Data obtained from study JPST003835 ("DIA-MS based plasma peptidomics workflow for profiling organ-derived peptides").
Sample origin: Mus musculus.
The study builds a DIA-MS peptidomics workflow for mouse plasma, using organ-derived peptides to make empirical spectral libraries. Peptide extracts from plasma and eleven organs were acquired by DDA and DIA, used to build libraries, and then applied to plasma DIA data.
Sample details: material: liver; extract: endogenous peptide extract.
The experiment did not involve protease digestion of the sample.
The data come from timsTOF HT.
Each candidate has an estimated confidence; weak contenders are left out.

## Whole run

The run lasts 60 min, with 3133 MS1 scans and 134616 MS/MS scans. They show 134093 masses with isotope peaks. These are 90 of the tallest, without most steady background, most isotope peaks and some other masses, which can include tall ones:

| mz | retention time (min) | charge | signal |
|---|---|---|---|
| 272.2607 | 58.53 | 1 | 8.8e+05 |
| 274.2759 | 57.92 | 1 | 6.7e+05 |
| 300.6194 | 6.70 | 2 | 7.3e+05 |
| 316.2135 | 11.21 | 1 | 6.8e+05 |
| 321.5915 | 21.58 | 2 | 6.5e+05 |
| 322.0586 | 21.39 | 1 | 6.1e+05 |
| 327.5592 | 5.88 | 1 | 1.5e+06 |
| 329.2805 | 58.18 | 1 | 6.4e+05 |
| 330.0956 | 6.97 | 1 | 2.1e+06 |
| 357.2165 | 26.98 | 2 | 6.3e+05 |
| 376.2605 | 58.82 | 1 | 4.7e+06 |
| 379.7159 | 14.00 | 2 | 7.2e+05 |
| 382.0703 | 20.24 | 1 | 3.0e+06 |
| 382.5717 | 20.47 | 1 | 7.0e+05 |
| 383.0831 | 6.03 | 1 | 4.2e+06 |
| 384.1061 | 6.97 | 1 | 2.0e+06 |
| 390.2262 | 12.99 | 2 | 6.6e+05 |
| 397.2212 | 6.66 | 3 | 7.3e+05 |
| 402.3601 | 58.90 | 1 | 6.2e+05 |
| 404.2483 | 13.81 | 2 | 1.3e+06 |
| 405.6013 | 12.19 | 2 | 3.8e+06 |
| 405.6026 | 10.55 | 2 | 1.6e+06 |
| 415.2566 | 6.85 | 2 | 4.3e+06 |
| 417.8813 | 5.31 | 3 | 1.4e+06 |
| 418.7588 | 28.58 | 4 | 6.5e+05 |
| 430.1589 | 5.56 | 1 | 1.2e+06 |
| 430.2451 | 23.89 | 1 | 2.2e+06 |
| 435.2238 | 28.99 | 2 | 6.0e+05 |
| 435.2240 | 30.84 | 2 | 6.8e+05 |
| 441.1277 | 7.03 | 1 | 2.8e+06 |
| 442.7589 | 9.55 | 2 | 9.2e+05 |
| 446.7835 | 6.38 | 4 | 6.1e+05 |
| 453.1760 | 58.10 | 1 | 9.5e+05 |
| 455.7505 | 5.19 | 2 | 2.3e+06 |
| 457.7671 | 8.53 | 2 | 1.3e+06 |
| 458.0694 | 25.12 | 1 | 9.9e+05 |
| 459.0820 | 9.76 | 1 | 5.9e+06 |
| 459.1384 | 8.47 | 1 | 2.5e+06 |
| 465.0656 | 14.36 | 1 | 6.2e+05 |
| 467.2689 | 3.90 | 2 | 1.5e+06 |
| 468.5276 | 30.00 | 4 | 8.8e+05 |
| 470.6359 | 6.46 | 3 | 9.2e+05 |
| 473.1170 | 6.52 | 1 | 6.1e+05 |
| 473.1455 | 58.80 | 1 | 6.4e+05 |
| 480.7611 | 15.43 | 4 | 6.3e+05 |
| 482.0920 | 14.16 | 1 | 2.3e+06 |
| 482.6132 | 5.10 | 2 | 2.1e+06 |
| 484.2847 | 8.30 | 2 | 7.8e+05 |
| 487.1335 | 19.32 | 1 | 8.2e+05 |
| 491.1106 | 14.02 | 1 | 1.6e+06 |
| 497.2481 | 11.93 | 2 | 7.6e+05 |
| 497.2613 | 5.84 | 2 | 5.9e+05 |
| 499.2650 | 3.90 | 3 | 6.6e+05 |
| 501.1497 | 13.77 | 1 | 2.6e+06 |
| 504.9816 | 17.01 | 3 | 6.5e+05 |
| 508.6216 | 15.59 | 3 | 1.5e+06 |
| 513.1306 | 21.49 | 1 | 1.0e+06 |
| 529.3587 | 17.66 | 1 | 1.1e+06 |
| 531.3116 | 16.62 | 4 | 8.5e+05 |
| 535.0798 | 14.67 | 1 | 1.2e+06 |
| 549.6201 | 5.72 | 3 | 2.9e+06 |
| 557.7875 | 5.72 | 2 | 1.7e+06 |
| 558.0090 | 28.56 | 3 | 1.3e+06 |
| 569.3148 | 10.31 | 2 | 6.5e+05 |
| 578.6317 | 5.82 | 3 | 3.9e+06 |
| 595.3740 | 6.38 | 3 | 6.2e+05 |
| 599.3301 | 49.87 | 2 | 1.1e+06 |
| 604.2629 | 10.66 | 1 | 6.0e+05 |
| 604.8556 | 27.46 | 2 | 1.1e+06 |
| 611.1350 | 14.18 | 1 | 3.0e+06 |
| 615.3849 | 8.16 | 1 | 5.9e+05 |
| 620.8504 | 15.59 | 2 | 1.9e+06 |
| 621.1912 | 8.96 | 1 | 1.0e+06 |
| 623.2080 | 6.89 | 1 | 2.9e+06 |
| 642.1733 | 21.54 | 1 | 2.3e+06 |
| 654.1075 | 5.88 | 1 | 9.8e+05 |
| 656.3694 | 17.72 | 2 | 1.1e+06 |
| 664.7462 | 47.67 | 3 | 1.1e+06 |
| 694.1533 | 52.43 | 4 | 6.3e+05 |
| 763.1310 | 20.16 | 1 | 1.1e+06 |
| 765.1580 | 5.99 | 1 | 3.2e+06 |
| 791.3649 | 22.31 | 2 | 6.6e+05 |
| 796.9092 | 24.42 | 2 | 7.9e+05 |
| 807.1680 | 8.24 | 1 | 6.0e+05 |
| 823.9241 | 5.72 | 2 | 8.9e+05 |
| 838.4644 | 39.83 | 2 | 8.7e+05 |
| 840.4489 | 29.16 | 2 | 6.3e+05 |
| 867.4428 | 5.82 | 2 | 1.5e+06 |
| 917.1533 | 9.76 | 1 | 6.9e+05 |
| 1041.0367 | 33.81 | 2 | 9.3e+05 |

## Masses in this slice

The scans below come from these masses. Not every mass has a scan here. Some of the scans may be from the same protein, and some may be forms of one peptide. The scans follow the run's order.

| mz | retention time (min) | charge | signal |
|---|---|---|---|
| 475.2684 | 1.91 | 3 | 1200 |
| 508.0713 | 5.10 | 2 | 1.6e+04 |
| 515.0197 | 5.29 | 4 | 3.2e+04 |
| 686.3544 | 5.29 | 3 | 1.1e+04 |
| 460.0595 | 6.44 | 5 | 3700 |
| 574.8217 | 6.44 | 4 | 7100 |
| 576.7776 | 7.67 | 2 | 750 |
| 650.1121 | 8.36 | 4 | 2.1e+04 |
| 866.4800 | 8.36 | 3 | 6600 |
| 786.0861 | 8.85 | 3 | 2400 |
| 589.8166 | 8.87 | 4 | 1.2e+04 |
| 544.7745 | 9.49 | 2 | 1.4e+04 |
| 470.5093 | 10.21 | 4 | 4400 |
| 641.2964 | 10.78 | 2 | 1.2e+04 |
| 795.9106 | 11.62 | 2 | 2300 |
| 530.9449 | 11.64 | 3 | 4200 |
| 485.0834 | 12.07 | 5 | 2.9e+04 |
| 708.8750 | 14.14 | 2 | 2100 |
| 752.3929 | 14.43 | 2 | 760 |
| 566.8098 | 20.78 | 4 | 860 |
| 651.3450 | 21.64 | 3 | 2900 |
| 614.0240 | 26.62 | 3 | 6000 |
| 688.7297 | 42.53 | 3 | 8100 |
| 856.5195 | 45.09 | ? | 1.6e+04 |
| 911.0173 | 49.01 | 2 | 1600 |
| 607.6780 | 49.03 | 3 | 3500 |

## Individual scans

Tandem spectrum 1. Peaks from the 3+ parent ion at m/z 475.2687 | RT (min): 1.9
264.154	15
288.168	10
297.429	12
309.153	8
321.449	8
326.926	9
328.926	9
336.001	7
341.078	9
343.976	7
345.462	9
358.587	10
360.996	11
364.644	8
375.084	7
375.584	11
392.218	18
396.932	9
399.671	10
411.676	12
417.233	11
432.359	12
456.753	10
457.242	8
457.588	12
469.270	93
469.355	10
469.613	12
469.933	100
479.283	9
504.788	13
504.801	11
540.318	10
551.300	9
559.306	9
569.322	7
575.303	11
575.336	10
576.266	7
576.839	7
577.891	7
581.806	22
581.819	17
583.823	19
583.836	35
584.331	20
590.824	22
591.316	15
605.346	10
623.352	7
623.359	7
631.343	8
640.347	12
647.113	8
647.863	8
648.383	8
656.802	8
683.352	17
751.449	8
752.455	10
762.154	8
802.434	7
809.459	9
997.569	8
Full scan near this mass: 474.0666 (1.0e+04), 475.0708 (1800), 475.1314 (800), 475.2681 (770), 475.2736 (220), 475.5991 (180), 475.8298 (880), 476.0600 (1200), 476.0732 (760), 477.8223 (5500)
Ion assignments:
y5 623.352
y6 +K 751.449
y8++ +KE 504.801
y9++ +A 540.318
y10++ +S 583.836
b10++ 590.824
y5-H2O 605.346
b7-H2O++ 392.218
b8-H2O++ 456.753
b8-NH3++ 457.242
b10-H2O++ 581.819
precursor-H2O+++ 469.270
Suggested sequence: EKSAKEKELHPK
Conf.: 99%

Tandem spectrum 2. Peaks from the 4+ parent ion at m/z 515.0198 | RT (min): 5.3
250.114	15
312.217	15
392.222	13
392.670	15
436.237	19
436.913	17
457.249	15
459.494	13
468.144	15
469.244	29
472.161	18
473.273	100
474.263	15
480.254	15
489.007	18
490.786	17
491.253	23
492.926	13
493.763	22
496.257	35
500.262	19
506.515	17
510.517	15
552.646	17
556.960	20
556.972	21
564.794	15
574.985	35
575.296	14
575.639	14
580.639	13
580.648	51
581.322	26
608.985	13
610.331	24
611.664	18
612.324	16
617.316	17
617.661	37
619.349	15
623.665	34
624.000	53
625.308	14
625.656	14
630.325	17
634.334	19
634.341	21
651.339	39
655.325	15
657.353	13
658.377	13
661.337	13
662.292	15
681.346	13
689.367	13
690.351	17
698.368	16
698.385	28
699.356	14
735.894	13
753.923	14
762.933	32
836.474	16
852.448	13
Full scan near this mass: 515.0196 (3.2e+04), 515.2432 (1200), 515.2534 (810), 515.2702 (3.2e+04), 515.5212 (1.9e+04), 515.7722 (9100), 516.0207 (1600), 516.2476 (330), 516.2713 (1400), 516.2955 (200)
Ion assignments:
y4 473.273
y5 +H 610.331
y7 +EL 852.448
y8++ +K 490.786
y10++ +KE 619.349
y11+++ +A 436.913
y12++ +S 698.385
y15+++ +SEK 580.648
y16+++ +E 623.665
y17+++ +T 657.353
b6 662.292
y12-H2O++ 689.367
y13-NH3++ 753.923
precursor-H2O++++ 510.517
y16+++ iso1 624.000
Suggested sequence: STESEKSAKEKELHPKTQ
Conf.: 99%

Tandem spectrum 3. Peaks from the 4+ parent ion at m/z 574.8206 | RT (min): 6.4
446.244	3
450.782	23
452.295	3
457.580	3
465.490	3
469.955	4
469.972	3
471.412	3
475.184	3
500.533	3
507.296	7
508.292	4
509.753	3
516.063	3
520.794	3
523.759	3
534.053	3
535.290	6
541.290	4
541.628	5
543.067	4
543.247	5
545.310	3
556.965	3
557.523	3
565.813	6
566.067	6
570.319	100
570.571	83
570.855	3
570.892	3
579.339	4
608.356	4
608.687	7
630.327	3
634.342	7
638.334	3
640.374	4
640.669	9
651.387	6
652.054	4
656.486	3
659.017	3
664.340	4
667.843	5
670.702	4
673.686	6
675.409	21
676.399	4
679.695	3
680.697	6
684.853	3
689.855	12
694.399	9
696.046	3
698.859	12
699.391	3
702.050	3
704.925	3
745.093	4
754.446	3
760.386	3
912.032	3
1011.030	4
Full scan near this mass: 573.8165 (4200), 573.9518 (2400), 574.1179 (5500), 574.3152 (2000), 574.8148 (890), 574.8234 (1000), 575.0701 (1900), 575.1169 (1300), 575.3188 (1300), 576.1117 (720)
Ion assignments:
y6 675.409
y8++ +PK 450.782
y11++ +ELH 640.374
y12+++ +K 469.955
y15+++ +AKE 579.339
y16++ +S 912.032
y16+++ 608.356
b7 760.386
b11++ 630.327
b12++ +H 698.859
b14+++ +PK 541.290
b18+++ 679.695
b5-H2O 543.247
b12-H2O++ 689.855
precursor-H2O++++ 570.319
precursor-NH3++++ 570.571
int. KELH 508.292
b14+++ iso1 541.628
y16+++ iso1 608.687
Suggested sequence: ESEKSAKEKELHPKTQSVLK
Conf.: 90%

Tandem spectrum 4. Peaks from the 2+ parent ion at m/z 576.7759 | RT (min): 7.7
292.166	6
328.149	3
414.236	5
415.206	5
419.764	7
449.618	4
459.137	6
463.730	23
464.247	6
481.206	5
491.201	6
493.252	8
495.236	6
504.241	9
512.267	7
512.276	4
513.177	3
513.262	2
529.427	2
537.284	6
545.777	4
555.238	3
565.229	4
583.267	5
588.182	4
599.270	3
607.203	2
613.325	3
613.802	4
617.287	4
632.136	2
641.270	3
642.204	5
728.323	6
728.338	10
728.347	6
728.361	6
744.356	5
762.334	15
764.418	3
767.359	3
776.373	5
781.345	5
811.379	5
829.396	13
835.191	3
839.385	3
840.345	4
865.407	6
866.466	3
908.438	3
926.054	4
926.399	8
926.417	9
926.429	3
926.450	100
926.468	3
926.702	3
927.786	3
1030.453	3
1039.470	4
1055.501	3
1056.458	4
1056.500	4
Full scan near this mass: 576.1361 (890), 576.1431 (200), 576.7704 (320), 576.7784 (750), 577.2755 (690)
Ion assignments:
y4 512.276
y5 +T 613.325
y6 +D 728.347
y7 +T 829.396
y7++ 415.206
y8 +P 926.450
y8++ 463.730
y9 +E 1055.501
b6 641.270
y2-H2O 292.166
y4-NH3 495.236
y7-H2O 811.379
y8-H2O 908.438
y9 iso1 1056.500
Suggested sequence: PEPTDTTTYK
Conf.: 99%

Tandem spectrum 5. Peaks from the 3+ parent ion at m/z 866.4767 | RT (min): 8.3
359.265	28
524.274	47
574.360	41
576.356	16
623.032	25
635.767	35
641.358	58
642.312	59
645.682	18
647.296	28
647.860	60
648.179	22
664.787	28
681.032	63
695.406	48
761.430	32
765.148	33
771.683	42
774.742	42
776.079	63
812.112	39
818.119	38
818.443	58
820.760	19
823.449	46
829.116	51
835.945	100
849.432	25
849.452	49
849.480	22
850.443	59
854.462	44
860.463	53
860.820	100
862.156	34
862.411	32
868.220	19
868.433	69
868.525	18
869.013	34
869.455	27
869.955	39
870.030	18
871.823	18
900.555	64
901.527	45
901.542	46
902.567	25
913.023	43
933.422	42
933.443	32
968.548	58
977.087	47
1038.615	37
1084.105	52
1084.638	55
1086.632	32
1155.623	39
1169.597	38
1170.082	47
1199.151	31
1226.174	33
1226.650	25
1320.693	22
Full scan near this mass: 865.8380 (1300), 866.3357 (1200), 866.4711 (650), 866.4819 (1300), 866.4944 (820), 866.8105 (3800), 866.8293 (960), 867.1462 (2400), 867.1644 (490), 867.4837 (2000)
Ion assignments:
y3 +VLK 359.265
y5 +QS 574.360
y8 +PKT 900.555
y19++ 1084.105
y21++ +TE 1199.151
b6 647.296
b8 +KS 862.411
b9 +A 933.443
b15++ 849.432
b21++ 1169.597
b22++ +L 1226.174
y12-H2O++ 695.406
precursor-H2O+++ 860.463
Suggested sequence: LSTESEKSAKEKELHPKTQSVLK
Conf.: 90%

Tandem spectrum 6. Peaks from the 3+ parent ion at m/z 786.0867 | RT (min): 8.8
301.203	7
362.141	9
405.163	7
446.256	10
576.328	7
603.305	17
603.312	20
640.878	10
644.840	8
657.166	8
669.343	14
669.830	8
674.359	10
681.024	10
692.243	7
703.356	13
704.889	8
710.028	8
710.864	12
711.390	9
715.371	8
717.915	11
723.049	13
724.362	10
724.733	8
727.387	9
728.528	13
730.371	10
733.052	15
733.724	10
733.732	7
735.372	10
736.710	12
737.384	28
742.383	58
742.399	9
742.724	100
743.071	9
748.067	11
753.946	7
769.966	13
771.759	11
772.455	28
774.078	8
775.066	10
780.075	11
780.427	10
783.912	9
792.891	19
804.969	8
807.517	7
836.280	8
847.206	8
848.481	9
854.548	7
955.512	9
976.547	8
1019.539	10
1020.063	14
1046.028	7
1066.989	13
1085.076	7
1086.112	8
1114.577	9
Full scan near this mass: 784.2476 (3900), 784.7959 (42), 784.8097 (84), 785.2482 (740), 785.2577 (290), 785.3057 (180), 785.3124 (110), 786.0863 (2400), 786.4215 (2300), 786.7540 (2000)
Ion assignments:
y4 446.256
y7 +PKT 772.455
y10++ +ELH 576.328
y12++ +EK 704.889
y17++ 976.547
y18++ +S 1020.063
b4 405.163
b11++ 603.305
b13++ +EL 724.362
b14++ +H 792.891
b13-H2O++ 715.371
precursor-H2O+++ 780.075
Suggested sequence: STESEKSAKEKELHPKTQSVL
Conf.: 90%

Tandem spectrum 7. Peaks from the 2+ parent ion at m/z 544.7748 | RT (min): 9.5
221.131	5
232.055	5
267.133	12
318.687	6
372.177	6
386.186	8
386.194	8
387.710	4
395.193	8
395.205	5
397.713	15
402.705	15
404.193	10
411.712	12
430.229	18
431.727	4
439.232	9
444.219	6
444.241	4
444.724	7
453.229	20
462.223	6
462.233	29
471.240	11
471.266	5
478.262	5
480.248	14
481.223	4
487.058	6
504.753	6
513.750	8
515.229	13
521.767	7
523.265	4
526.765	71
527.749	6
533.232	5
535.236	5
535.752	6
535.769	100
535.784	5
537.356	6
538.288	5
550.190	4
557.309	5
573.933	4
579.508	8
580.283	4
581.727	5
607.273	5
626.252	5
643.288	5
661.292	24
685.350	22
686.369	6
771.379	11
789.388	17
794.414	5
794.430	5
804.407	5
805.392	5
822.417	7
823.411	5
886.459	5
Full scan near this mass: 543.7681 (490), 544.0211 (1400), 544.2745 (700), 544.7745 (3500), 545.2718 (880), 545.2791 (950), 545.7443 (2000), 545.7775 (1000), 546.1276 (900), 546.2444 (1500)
Ion assignments:
y2 +TF 267.133
y3 +H 404.193
y4 +E 533.232
y5 +Q 661.292
y6 +K 789.388
y6++ 395.193
y8++ +GI 480.248
b6 685.350
b7 +H 822.417
b7++ 411.712
b8++ +T 462.233
y3-H2O 386.186
y4-H2O 515.229
y5-H2O 643.288
y6-H2O 771.379
y6-H2O++ 386.194
y8-H2O++ 471.240
b7-H2O 804.407
b7-NH3 805.392
b7-H2O++ 402.705
b8-H2O++ 453.229
a7 794.414
precursor-H2O++ 535.769
int. KQEH 523.265
Suggested sequence: EGIKQEHTF
Conf.: 99%

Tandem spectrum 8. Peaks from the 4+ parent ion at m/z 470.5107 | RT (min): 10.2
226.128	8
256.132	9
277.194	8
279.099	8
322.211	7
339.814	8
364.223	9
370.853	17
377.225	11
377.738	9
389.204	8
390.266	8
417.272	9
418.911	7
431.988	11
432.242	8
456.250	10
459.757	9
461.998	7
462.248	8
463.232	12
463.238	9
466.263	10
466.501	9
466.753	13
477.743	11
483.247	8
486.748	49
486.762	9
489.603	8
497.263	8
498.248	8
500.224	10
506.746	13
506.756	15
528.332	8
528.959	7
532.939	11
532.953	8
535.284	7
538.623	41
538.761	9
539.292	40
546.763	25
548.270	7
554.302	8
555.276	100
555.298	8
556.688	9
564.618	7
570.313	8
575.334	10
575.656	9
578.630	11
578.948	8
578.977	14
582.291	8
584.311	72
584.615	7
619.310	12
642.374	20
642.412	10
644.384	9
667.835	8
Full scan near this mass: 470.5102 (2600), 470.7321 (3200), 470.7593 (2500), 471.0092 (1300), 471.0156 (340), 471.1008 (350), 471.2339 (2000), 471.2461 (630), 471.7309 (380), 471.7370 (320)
Ion assignments:
y8++ 463.232
y9++ +S 506.746
y10++ +P 555.276
y11++ +Q 619.310
y12++ +P 667.835
y13+++ +L 483.247
y14+++ +R 535.284
y15+++ +F 584.311
b5 642.412
b11+++ 418.911
y10-NH3++ 546.763
b4-NH3 528.332
b6-NH3++ 377.225
Suggested sequence: KFRLPQPSSGRESPRH
Conf.: 99%

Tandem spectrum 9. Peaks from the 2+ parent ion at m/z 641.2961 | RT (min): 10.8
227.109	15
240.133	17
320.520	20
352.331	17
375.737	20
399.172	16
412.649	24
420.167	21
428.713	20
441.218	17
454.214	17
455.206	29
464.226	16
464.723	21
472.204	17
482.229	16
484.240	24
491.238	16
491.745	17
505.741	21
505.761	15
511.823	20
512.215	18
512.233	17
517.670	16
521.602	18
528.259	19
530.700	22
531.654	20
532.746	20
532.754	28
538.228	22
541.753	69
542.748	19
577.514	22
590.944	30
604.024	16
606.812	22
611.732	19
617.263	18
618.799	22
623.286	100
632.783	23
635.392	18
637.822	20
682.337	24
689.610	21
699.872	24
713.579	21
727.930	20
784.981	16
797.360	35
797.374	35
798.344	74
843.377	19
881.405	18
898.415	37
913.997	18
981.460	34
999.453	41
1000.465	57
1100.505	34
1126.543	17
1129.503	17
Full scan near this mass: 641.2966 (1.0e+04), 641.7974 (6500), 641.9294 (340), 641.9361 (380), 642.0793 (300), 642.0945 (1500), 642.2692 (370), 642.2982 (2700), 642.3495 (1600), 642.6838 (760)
Ion assignments:
y7 798.344
b4 484.240
b6 +PT 682.337
b7 +D 797.374
b8 +T 898.415
b9 +T 999.453
b10 +T 1100.505
b2-H2O 240.133
b8-NH3 881.405
b9-H2O 981.460
b9-H2O++ 491.238
b10-H2O++ 541.753
precursor-NH3++ 632.783
Suggested sequence: KEPEPTDTTTY
Conf.: 99%

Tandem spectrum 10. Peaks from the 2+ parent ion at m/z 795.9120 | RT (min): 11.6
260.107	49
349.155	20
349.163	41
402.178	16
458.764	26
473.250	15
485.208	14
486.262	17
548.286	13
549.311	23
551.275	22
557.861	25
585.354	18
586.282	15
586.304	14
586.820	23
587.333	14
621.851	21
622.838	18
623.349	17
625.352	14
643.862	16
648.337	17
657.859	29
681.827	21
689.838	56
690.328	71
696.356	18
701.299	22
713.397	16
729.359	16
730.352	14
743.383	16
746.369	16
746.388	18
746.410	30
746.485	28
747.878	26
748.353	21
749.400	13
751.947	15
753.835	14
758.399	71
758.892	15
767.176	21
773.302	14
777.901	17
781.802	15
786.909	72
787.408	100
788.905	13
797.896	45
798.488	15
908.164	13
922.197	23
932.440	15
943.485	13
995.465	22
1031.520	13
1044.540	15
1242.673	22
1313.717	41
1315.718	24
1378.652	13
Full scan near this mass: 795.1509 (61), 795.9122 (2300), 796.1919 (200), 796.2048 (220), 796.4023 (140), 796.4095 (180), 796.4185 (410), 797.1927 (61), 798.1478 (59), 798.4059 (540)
Ion assignments:
y5 486.262
y7 +EN 729.359
y9 +TI 943.485
y10 +T 1044.540
y12 +VV 1242.673
b3 +PNH 349.163
b6 +VVT 648.337
b7 +T 749.400
b12 1315.718
b14++ +AE 758.399
precursor-H2O++ 786.909
precursor-NH3++ 787.408
Suggested sequence: PNHVVTTIENLPAEG
Conf.: 99%

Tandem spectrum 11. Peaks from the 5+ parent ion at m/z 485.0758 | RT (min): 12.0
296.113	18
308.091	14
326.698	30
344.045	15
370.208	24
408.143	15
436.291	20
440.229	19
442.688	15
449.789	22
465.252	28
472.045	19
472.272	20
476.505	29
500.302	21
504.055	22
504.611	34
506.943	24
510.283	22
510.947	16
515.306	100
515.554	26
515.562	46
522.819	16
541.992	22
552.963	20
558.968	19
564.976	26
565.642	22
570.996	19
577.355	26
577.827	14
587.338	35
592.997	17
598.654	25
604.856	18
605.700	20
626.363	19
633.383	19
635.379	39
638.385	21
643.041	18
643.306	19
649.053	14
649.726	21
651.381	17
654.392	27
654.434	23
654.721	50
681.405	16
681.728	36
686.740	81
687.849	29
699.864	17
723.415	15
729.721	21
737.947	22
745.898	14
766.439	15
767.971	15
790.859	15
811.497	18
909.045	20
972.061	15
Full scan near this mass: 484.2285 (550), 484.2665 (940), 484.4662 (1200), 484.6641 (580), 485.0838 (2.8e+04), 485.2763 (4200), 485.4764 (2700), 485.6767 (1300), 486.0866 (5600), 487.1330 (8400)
Ion assignments:
y9++ 522.819
y13++ 767.971
y17+++ 635.379
y18+++ +G 654.392
y19+++ +P 686.740
y4-H2O 370.208
y18-H2O++ 972.061
y18+++ iso1 654.721
Suggested sequence: (+42.01)-ASYPGPGKSKAKYPFKKRAGLQ
Conf.: 60%
Alternative assignments: something else (prob. 40%)

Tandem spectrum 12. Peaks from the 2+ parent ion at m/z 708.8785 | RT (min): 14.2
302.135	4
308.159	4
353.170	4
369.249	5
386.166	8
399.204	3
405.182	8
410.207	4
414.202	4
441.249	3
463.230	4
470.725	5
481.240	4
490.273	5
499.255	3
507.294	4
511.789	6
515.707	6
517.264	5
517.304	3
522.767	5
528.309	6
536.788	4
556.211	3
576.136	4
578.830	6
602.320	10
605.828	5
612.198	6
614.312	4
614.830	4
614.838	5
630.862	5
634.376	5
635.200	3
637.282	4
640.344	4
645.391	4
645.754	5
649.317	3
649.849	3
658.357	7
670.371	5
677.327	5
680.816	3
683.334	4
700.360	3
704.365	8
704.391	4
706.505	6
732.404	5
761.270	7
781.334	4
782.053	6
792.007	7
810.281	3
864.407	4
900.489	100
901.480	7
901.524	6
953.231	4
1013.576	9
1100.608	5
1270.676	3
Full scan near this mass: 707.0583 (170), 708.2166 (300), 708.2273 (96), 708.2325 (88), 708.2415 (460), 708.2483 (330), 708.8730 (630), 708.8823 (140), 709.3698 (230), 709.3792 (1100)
Ion assignments:
y4 517.304
y6 +SQ 732.404
y8 +PA 900.489
y9 +L 1013.576
y9++ 507.294
y10 +S 1100.608
y11++ +Q 614.838
y12++ +S 658.357
b5 517.264
b6 +P 614.312
b12 1270.676
y11-H2O++ 605.828
y12-NH3++ 649.849
b4-H2O 386.166
b5-H2O 499.255
precursor-NH3++ 700.360
Suggested sequence: TSQSLPASQTRLQ
Conf.: 99%

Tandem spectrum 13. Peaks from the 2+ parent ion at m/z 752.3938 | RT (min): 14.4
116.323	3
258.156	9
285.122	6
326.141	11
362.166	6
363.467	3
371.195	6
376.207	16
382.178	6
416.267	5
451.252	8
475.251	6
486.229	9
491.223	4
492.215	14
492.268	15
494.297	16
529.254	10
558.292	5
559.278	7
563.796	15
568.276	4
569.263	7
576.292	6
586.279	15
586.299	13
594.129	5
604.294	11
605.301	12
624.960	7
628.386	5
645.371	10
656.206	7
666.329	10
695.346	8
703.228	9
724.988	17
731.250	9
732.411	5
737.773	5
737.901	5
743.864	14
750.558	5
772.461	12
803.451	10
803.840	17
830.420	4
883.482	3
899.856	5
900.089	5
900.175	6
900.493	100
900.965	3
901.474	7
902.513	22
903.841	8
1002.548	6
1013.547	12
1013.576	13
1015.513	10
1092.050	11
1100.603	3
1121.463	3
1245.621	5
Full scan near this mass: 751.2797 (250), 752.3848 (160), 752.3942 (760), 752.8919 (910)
Relative to scan 12, this peptide measures about 87.03 Da heavier. Shared peaks include that scan's y6, y8, y9 and y10. Moved by the same mass: that scan's b5 to 604.294 (b6 here).
Ion assignments:
y3 +RLQ 416.267
y5 +QT 645.371
y6 +S 732.411
y7 +A 803.451
y8 +P 900.493
y9 +L 1013.576
y10 +S 1100.603
b6 604.294
b6-H2O 586.279
precursor-NH3++ 743.864
Suggested sequence: STSQSLPASQTRLQ
Conf.: 99%

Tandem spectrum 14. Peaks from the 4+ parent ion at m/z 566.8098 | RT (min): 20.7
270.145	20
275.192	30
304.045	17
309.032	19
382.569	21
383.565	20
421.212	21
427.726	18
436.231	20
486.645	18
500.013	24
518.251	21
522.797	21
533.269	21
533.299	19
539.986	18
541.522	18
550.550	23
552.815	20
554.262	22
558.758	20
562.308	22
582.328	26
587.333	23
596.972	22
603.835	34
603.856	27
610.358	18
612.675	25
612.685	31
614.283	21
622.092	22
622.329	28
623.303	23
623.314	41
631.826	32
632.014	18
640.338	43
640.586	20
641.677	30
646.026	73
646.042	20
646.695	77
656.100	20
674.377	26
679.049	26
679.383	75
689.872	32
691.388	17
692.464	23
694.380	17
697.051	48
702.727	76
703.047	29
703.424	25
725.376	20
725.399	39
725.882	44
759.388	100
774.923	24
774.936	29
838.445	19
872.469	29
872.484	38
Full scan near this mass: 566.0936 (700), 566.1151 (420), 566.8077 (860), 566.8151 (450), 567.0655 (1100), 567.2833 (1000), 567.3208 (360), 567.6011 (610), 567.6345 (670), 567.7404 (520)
Ion assignments:
y5 622.329
y6 +H 759.388
y7 +L 872.469
y11++ 640.338
y12++ +V 689.872
y13++ +A 725.399
y14++ +V 774.923
y18+++ 646.026
y19+++ +V 679.049
y20+++ +A 702.727
y11-NH3++ 631.826
precursor-H2O++++ 562.308
Suggested sequence: GTAVTSAKVAVNGVHLHYQRVG
Conf.: 90%

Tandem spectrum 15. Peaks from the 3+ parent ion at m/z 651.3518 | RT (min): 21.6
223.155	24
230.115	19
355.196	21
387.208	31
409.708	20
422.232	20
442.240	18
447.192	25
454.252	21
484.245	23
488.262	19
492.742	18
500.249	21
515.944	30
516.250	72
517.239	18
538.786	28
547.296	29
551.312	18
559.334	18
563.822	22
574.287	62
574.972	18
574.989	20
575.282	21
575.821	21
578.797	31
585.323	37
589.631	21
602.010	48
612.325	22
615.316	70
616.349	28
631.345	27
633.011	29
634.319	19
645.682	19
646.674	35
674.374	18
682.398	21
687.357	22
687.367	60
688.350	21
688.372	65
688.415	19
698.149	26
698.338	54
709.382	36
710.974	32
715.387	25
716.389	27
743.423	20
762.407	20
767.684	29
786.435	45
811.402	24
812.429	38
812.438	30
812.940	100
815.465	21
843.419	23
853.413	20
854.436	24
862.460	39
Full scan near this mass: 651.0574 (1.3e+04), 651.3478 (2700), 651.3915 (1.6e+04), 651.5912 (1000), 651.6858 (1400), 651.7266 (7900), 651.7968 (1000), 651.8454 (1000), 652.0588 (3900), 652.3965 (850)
Ion assignments:
y3 +HYQ 447.192
y8++ 484.245
y15++ 812.438
b3 +GTA 230.115
b8 716.389
b9 +V 815.465
y12-NH3++ 674.374
b15-NH3++ 688.372
b17-H2O++ 812.940
precursor-NH3+++ 645.682
Suggested sequence: GTAVTSAKVAVNGVHLHYQ
Conf.: 90%

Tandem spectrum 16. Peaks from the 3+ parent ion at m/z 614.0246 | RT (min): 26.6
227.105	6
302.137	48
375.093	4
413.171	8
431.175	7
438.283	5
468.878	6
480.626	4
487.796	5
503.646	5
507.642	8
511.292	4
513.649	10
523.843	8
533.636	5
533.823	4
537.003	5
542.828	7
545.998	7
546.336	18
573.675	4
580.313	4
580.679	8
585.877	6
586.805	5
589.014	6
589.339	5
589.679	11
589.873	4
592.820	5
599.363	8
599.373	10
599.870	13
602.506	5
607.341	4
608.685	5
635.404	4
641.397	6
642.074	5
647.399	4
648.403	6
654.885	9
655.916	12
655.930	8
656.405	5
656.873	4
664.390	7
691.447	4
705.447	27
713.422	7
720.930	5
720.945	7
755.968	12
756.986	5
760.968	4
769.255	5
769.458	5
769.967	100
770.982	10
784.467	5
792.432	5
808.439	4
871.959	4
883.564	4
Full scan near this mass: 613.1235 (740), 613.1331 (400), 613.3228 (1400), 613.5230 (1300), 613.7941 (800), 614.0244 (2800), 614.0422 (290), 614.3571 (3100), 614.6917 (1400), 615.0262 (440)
Ion assignments:
y3 +PEG 302.137
y4 +E 431.175
b10++ 542.828
b11++ +L 599.373
b12++ +I 655.916
b13++ +V 705.447
b14++ +E 769.967
y4-H2O 413.171
b10-H2O++ 533.823
b12-NH3++ 647.399
b14-H2O++ 760.968
int. EP 227.105
b11++ iso1 599.870
Suggested sequence: TGRKDTVVKVLIVEPEG
Conf.: 90%

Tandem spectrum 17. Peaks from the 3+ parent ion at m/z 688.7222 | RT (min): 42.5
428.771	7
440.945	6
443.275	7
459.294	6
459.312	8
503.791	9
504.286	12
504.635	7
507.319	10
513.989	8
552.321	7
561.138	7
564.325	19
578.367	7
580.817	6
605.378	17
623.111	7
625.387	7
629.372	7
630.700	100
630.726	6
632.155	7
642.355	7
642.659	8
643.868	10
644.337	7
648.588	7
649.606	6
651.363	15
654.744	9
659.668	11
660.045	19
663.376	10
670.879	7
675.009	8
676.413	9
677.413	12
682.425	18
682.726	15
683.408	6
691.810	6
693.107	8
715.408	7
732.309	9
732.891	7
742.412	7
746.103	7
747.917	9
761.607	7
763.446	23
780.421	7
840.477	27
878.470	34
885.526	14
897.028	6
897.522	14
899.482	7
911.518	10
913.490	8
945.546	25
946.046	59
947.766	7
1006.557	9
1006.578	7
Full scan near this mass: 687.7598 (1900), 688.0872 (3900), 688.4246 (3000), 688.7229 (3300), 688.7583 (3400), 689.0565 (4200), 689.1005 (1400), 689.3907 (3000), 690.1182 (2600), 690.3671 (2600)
Ion assignments:
y5 605.378
y6 +A 676.413
y7 +S 763.446
y8 +D 878.470
y9 +K 1006.578
y9++ 503.791
y13++ 747.917
y15++ +GK 840.477
y16++ +L 897.028
y17++ +P 945.546
y17+++ 630.700
b9 911.518
b12++ +FKD 651.363
b6-H2O 552.321
b8-H2O 780.421
b12-H2O++ 642.355
precursor-H2O+++ 682.726
Suggested sequence: SSPLGKDLLFKDSAFGLLR
Conf.: 99%

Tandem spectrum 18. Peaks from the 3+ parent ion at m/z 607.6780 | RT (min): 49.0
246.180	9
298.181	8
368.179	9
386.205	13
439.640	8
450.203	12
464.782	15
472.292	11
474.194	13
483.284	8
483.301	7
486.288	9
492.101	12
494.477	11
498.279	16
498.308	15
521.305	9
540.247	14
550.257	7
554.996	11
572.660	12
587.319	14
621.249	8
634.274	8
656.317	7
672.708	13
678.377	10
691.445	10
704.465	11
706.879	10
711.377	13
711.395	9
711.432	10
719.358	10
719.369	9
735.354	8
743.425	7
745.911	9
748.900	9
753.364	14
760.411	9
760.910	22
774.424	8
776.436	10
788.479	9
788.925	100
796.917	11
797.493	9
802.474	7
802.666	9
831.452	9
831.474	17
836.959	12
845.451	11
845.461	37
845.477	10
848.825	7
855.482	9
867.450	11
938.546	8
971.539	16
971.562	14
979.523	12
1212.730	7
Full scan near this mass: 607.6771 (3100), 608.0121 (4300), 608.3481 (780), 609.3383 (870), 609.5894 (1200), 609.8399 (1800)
Ion assignments:
b3 +SPL 298.181
b5 +GK 483.284
b7 +DL 711.395
b9 +LF 971.562
b9++ 486.288
b14++ 760.411
b15++ +G 788.925
b16++ +L 845.461
y9-H2O 979.523
b13-NH3++ 678.377
b16-NH3++ 836.959
Suggested sequence: SPLGKDLLFKDSAFGLL
Conf.: 90%

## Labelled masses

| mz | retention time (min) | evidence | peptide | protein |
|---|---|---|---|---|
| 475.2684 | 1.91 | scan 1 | EKSAKEKELHPK | Ndufv3 |
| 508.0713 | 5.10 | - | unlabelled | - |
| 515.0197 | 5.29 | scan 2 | STESEKSAKEKELHPKTQ | Ndufv3 |
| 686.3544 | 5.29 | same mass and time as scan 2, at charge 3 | STESEKSAKEKELHPKTQ | Ndufv3 |
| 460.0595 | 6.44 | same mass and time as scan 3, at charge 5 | ESEKSAKEKELHPKTQSVLK | Ndufv3 |
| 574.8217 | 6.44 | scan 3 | ESEKSAKEKELHPKTQSVLK | Ndufv3 |
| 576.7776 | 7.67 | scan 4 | PEPTDTTTYK | Ndufv3 |
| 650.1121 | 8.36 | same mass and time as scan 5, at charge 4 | LSTESEKSAKEKELHPKTQSVLK | Ndufv3 |
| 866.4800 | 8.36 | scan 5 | LSTESEKSAKEKELHPKTQSVLK | Ndufv3 |
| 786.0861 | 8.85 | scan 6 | STESEKSAKEKELHPKTQSVL | Ndufv3 |
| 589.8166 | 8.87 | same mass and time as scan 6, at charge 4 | STESEKSAKEKELHPKTQSVL | Ndufv3 |
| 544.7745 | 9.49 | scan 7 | EGIKQEHTF | Mug1 (or a close relative) |
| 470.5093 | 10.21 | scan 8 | KFRLPQPSSGRESPRH | Ndufv3 |
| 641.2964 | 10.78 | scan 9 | KEPEPTDTTTY | Ndufv3 |
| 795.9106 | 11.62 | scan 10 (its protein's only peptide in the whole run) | PNHVVTTIENLPAEG | Slc35f1 (rests on one peptide) |
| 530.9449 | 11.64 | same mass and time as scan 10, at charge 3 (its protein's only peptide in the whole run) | PNHVVTTIENLPAEG | Slc35f1 (rests on one peptide) |
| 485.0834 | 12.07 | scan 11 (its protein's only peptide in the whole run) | (+42.01)-ASYPGPGKSKAKYPFKKRAGLQ (uncertain) | Ampd2, if the peptide is right (rests on one peptide) |
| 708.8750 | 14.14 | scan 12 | TSQSLPASQTRLQ | Mug1 |
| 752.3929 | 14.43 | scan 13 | STSQSLPASQTRLQ | Mug1 |
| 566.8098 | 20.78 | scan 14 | GTAVTSAKVAVNGVHLHYQRVG | Bphl |
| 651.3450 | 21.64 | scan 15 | GTAVTSAKVAVNGVHLHYQ | Bphl |
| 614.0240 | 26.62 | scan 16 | TGRKDTVVKVLIVEPEG | Mug1 (or a close relative) |
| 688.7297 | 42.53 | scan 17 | SSPLGKDLLFKDSAFGLLR | Tf |
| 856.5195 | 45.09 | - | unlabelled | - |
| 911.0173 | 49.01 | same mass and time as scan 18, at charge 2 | SPLGKDLLFKDSAFGLL | Tf |
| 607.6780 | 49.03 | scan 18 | SPLGKDLLFKDSAFGLL | Tf |

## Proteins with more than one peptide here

- Scans 1, 2, 3, 4, 5, 6, 8 and 9: 8 peptides of NADH dehydrogenase [ubiquinone] flavoprotein 3, mitochondrial (Ndufv3, Q8BK30). These scans cover residues 35-68 and 89-104 of its 104 residues.
- Scans 7, 12, 13 and 16: 4 peptides of Murinoglobulin-1 (Mug1, P28665). These scans cover residues 565-578 and 895-918 of its 1476 residues. 2 of the peptides could also come from a close relative.
- Scans 14 and 15: 2 peptides of Serine hydrolase BPHL (Bphl, Q8R164). These scans cover residues 36-57 of its 291 residues.
- Scans 17 and 18: 2 peptides of Serotransferrin (Tf, Q921I1). These scans cover residues 305-323 of its 697 residues.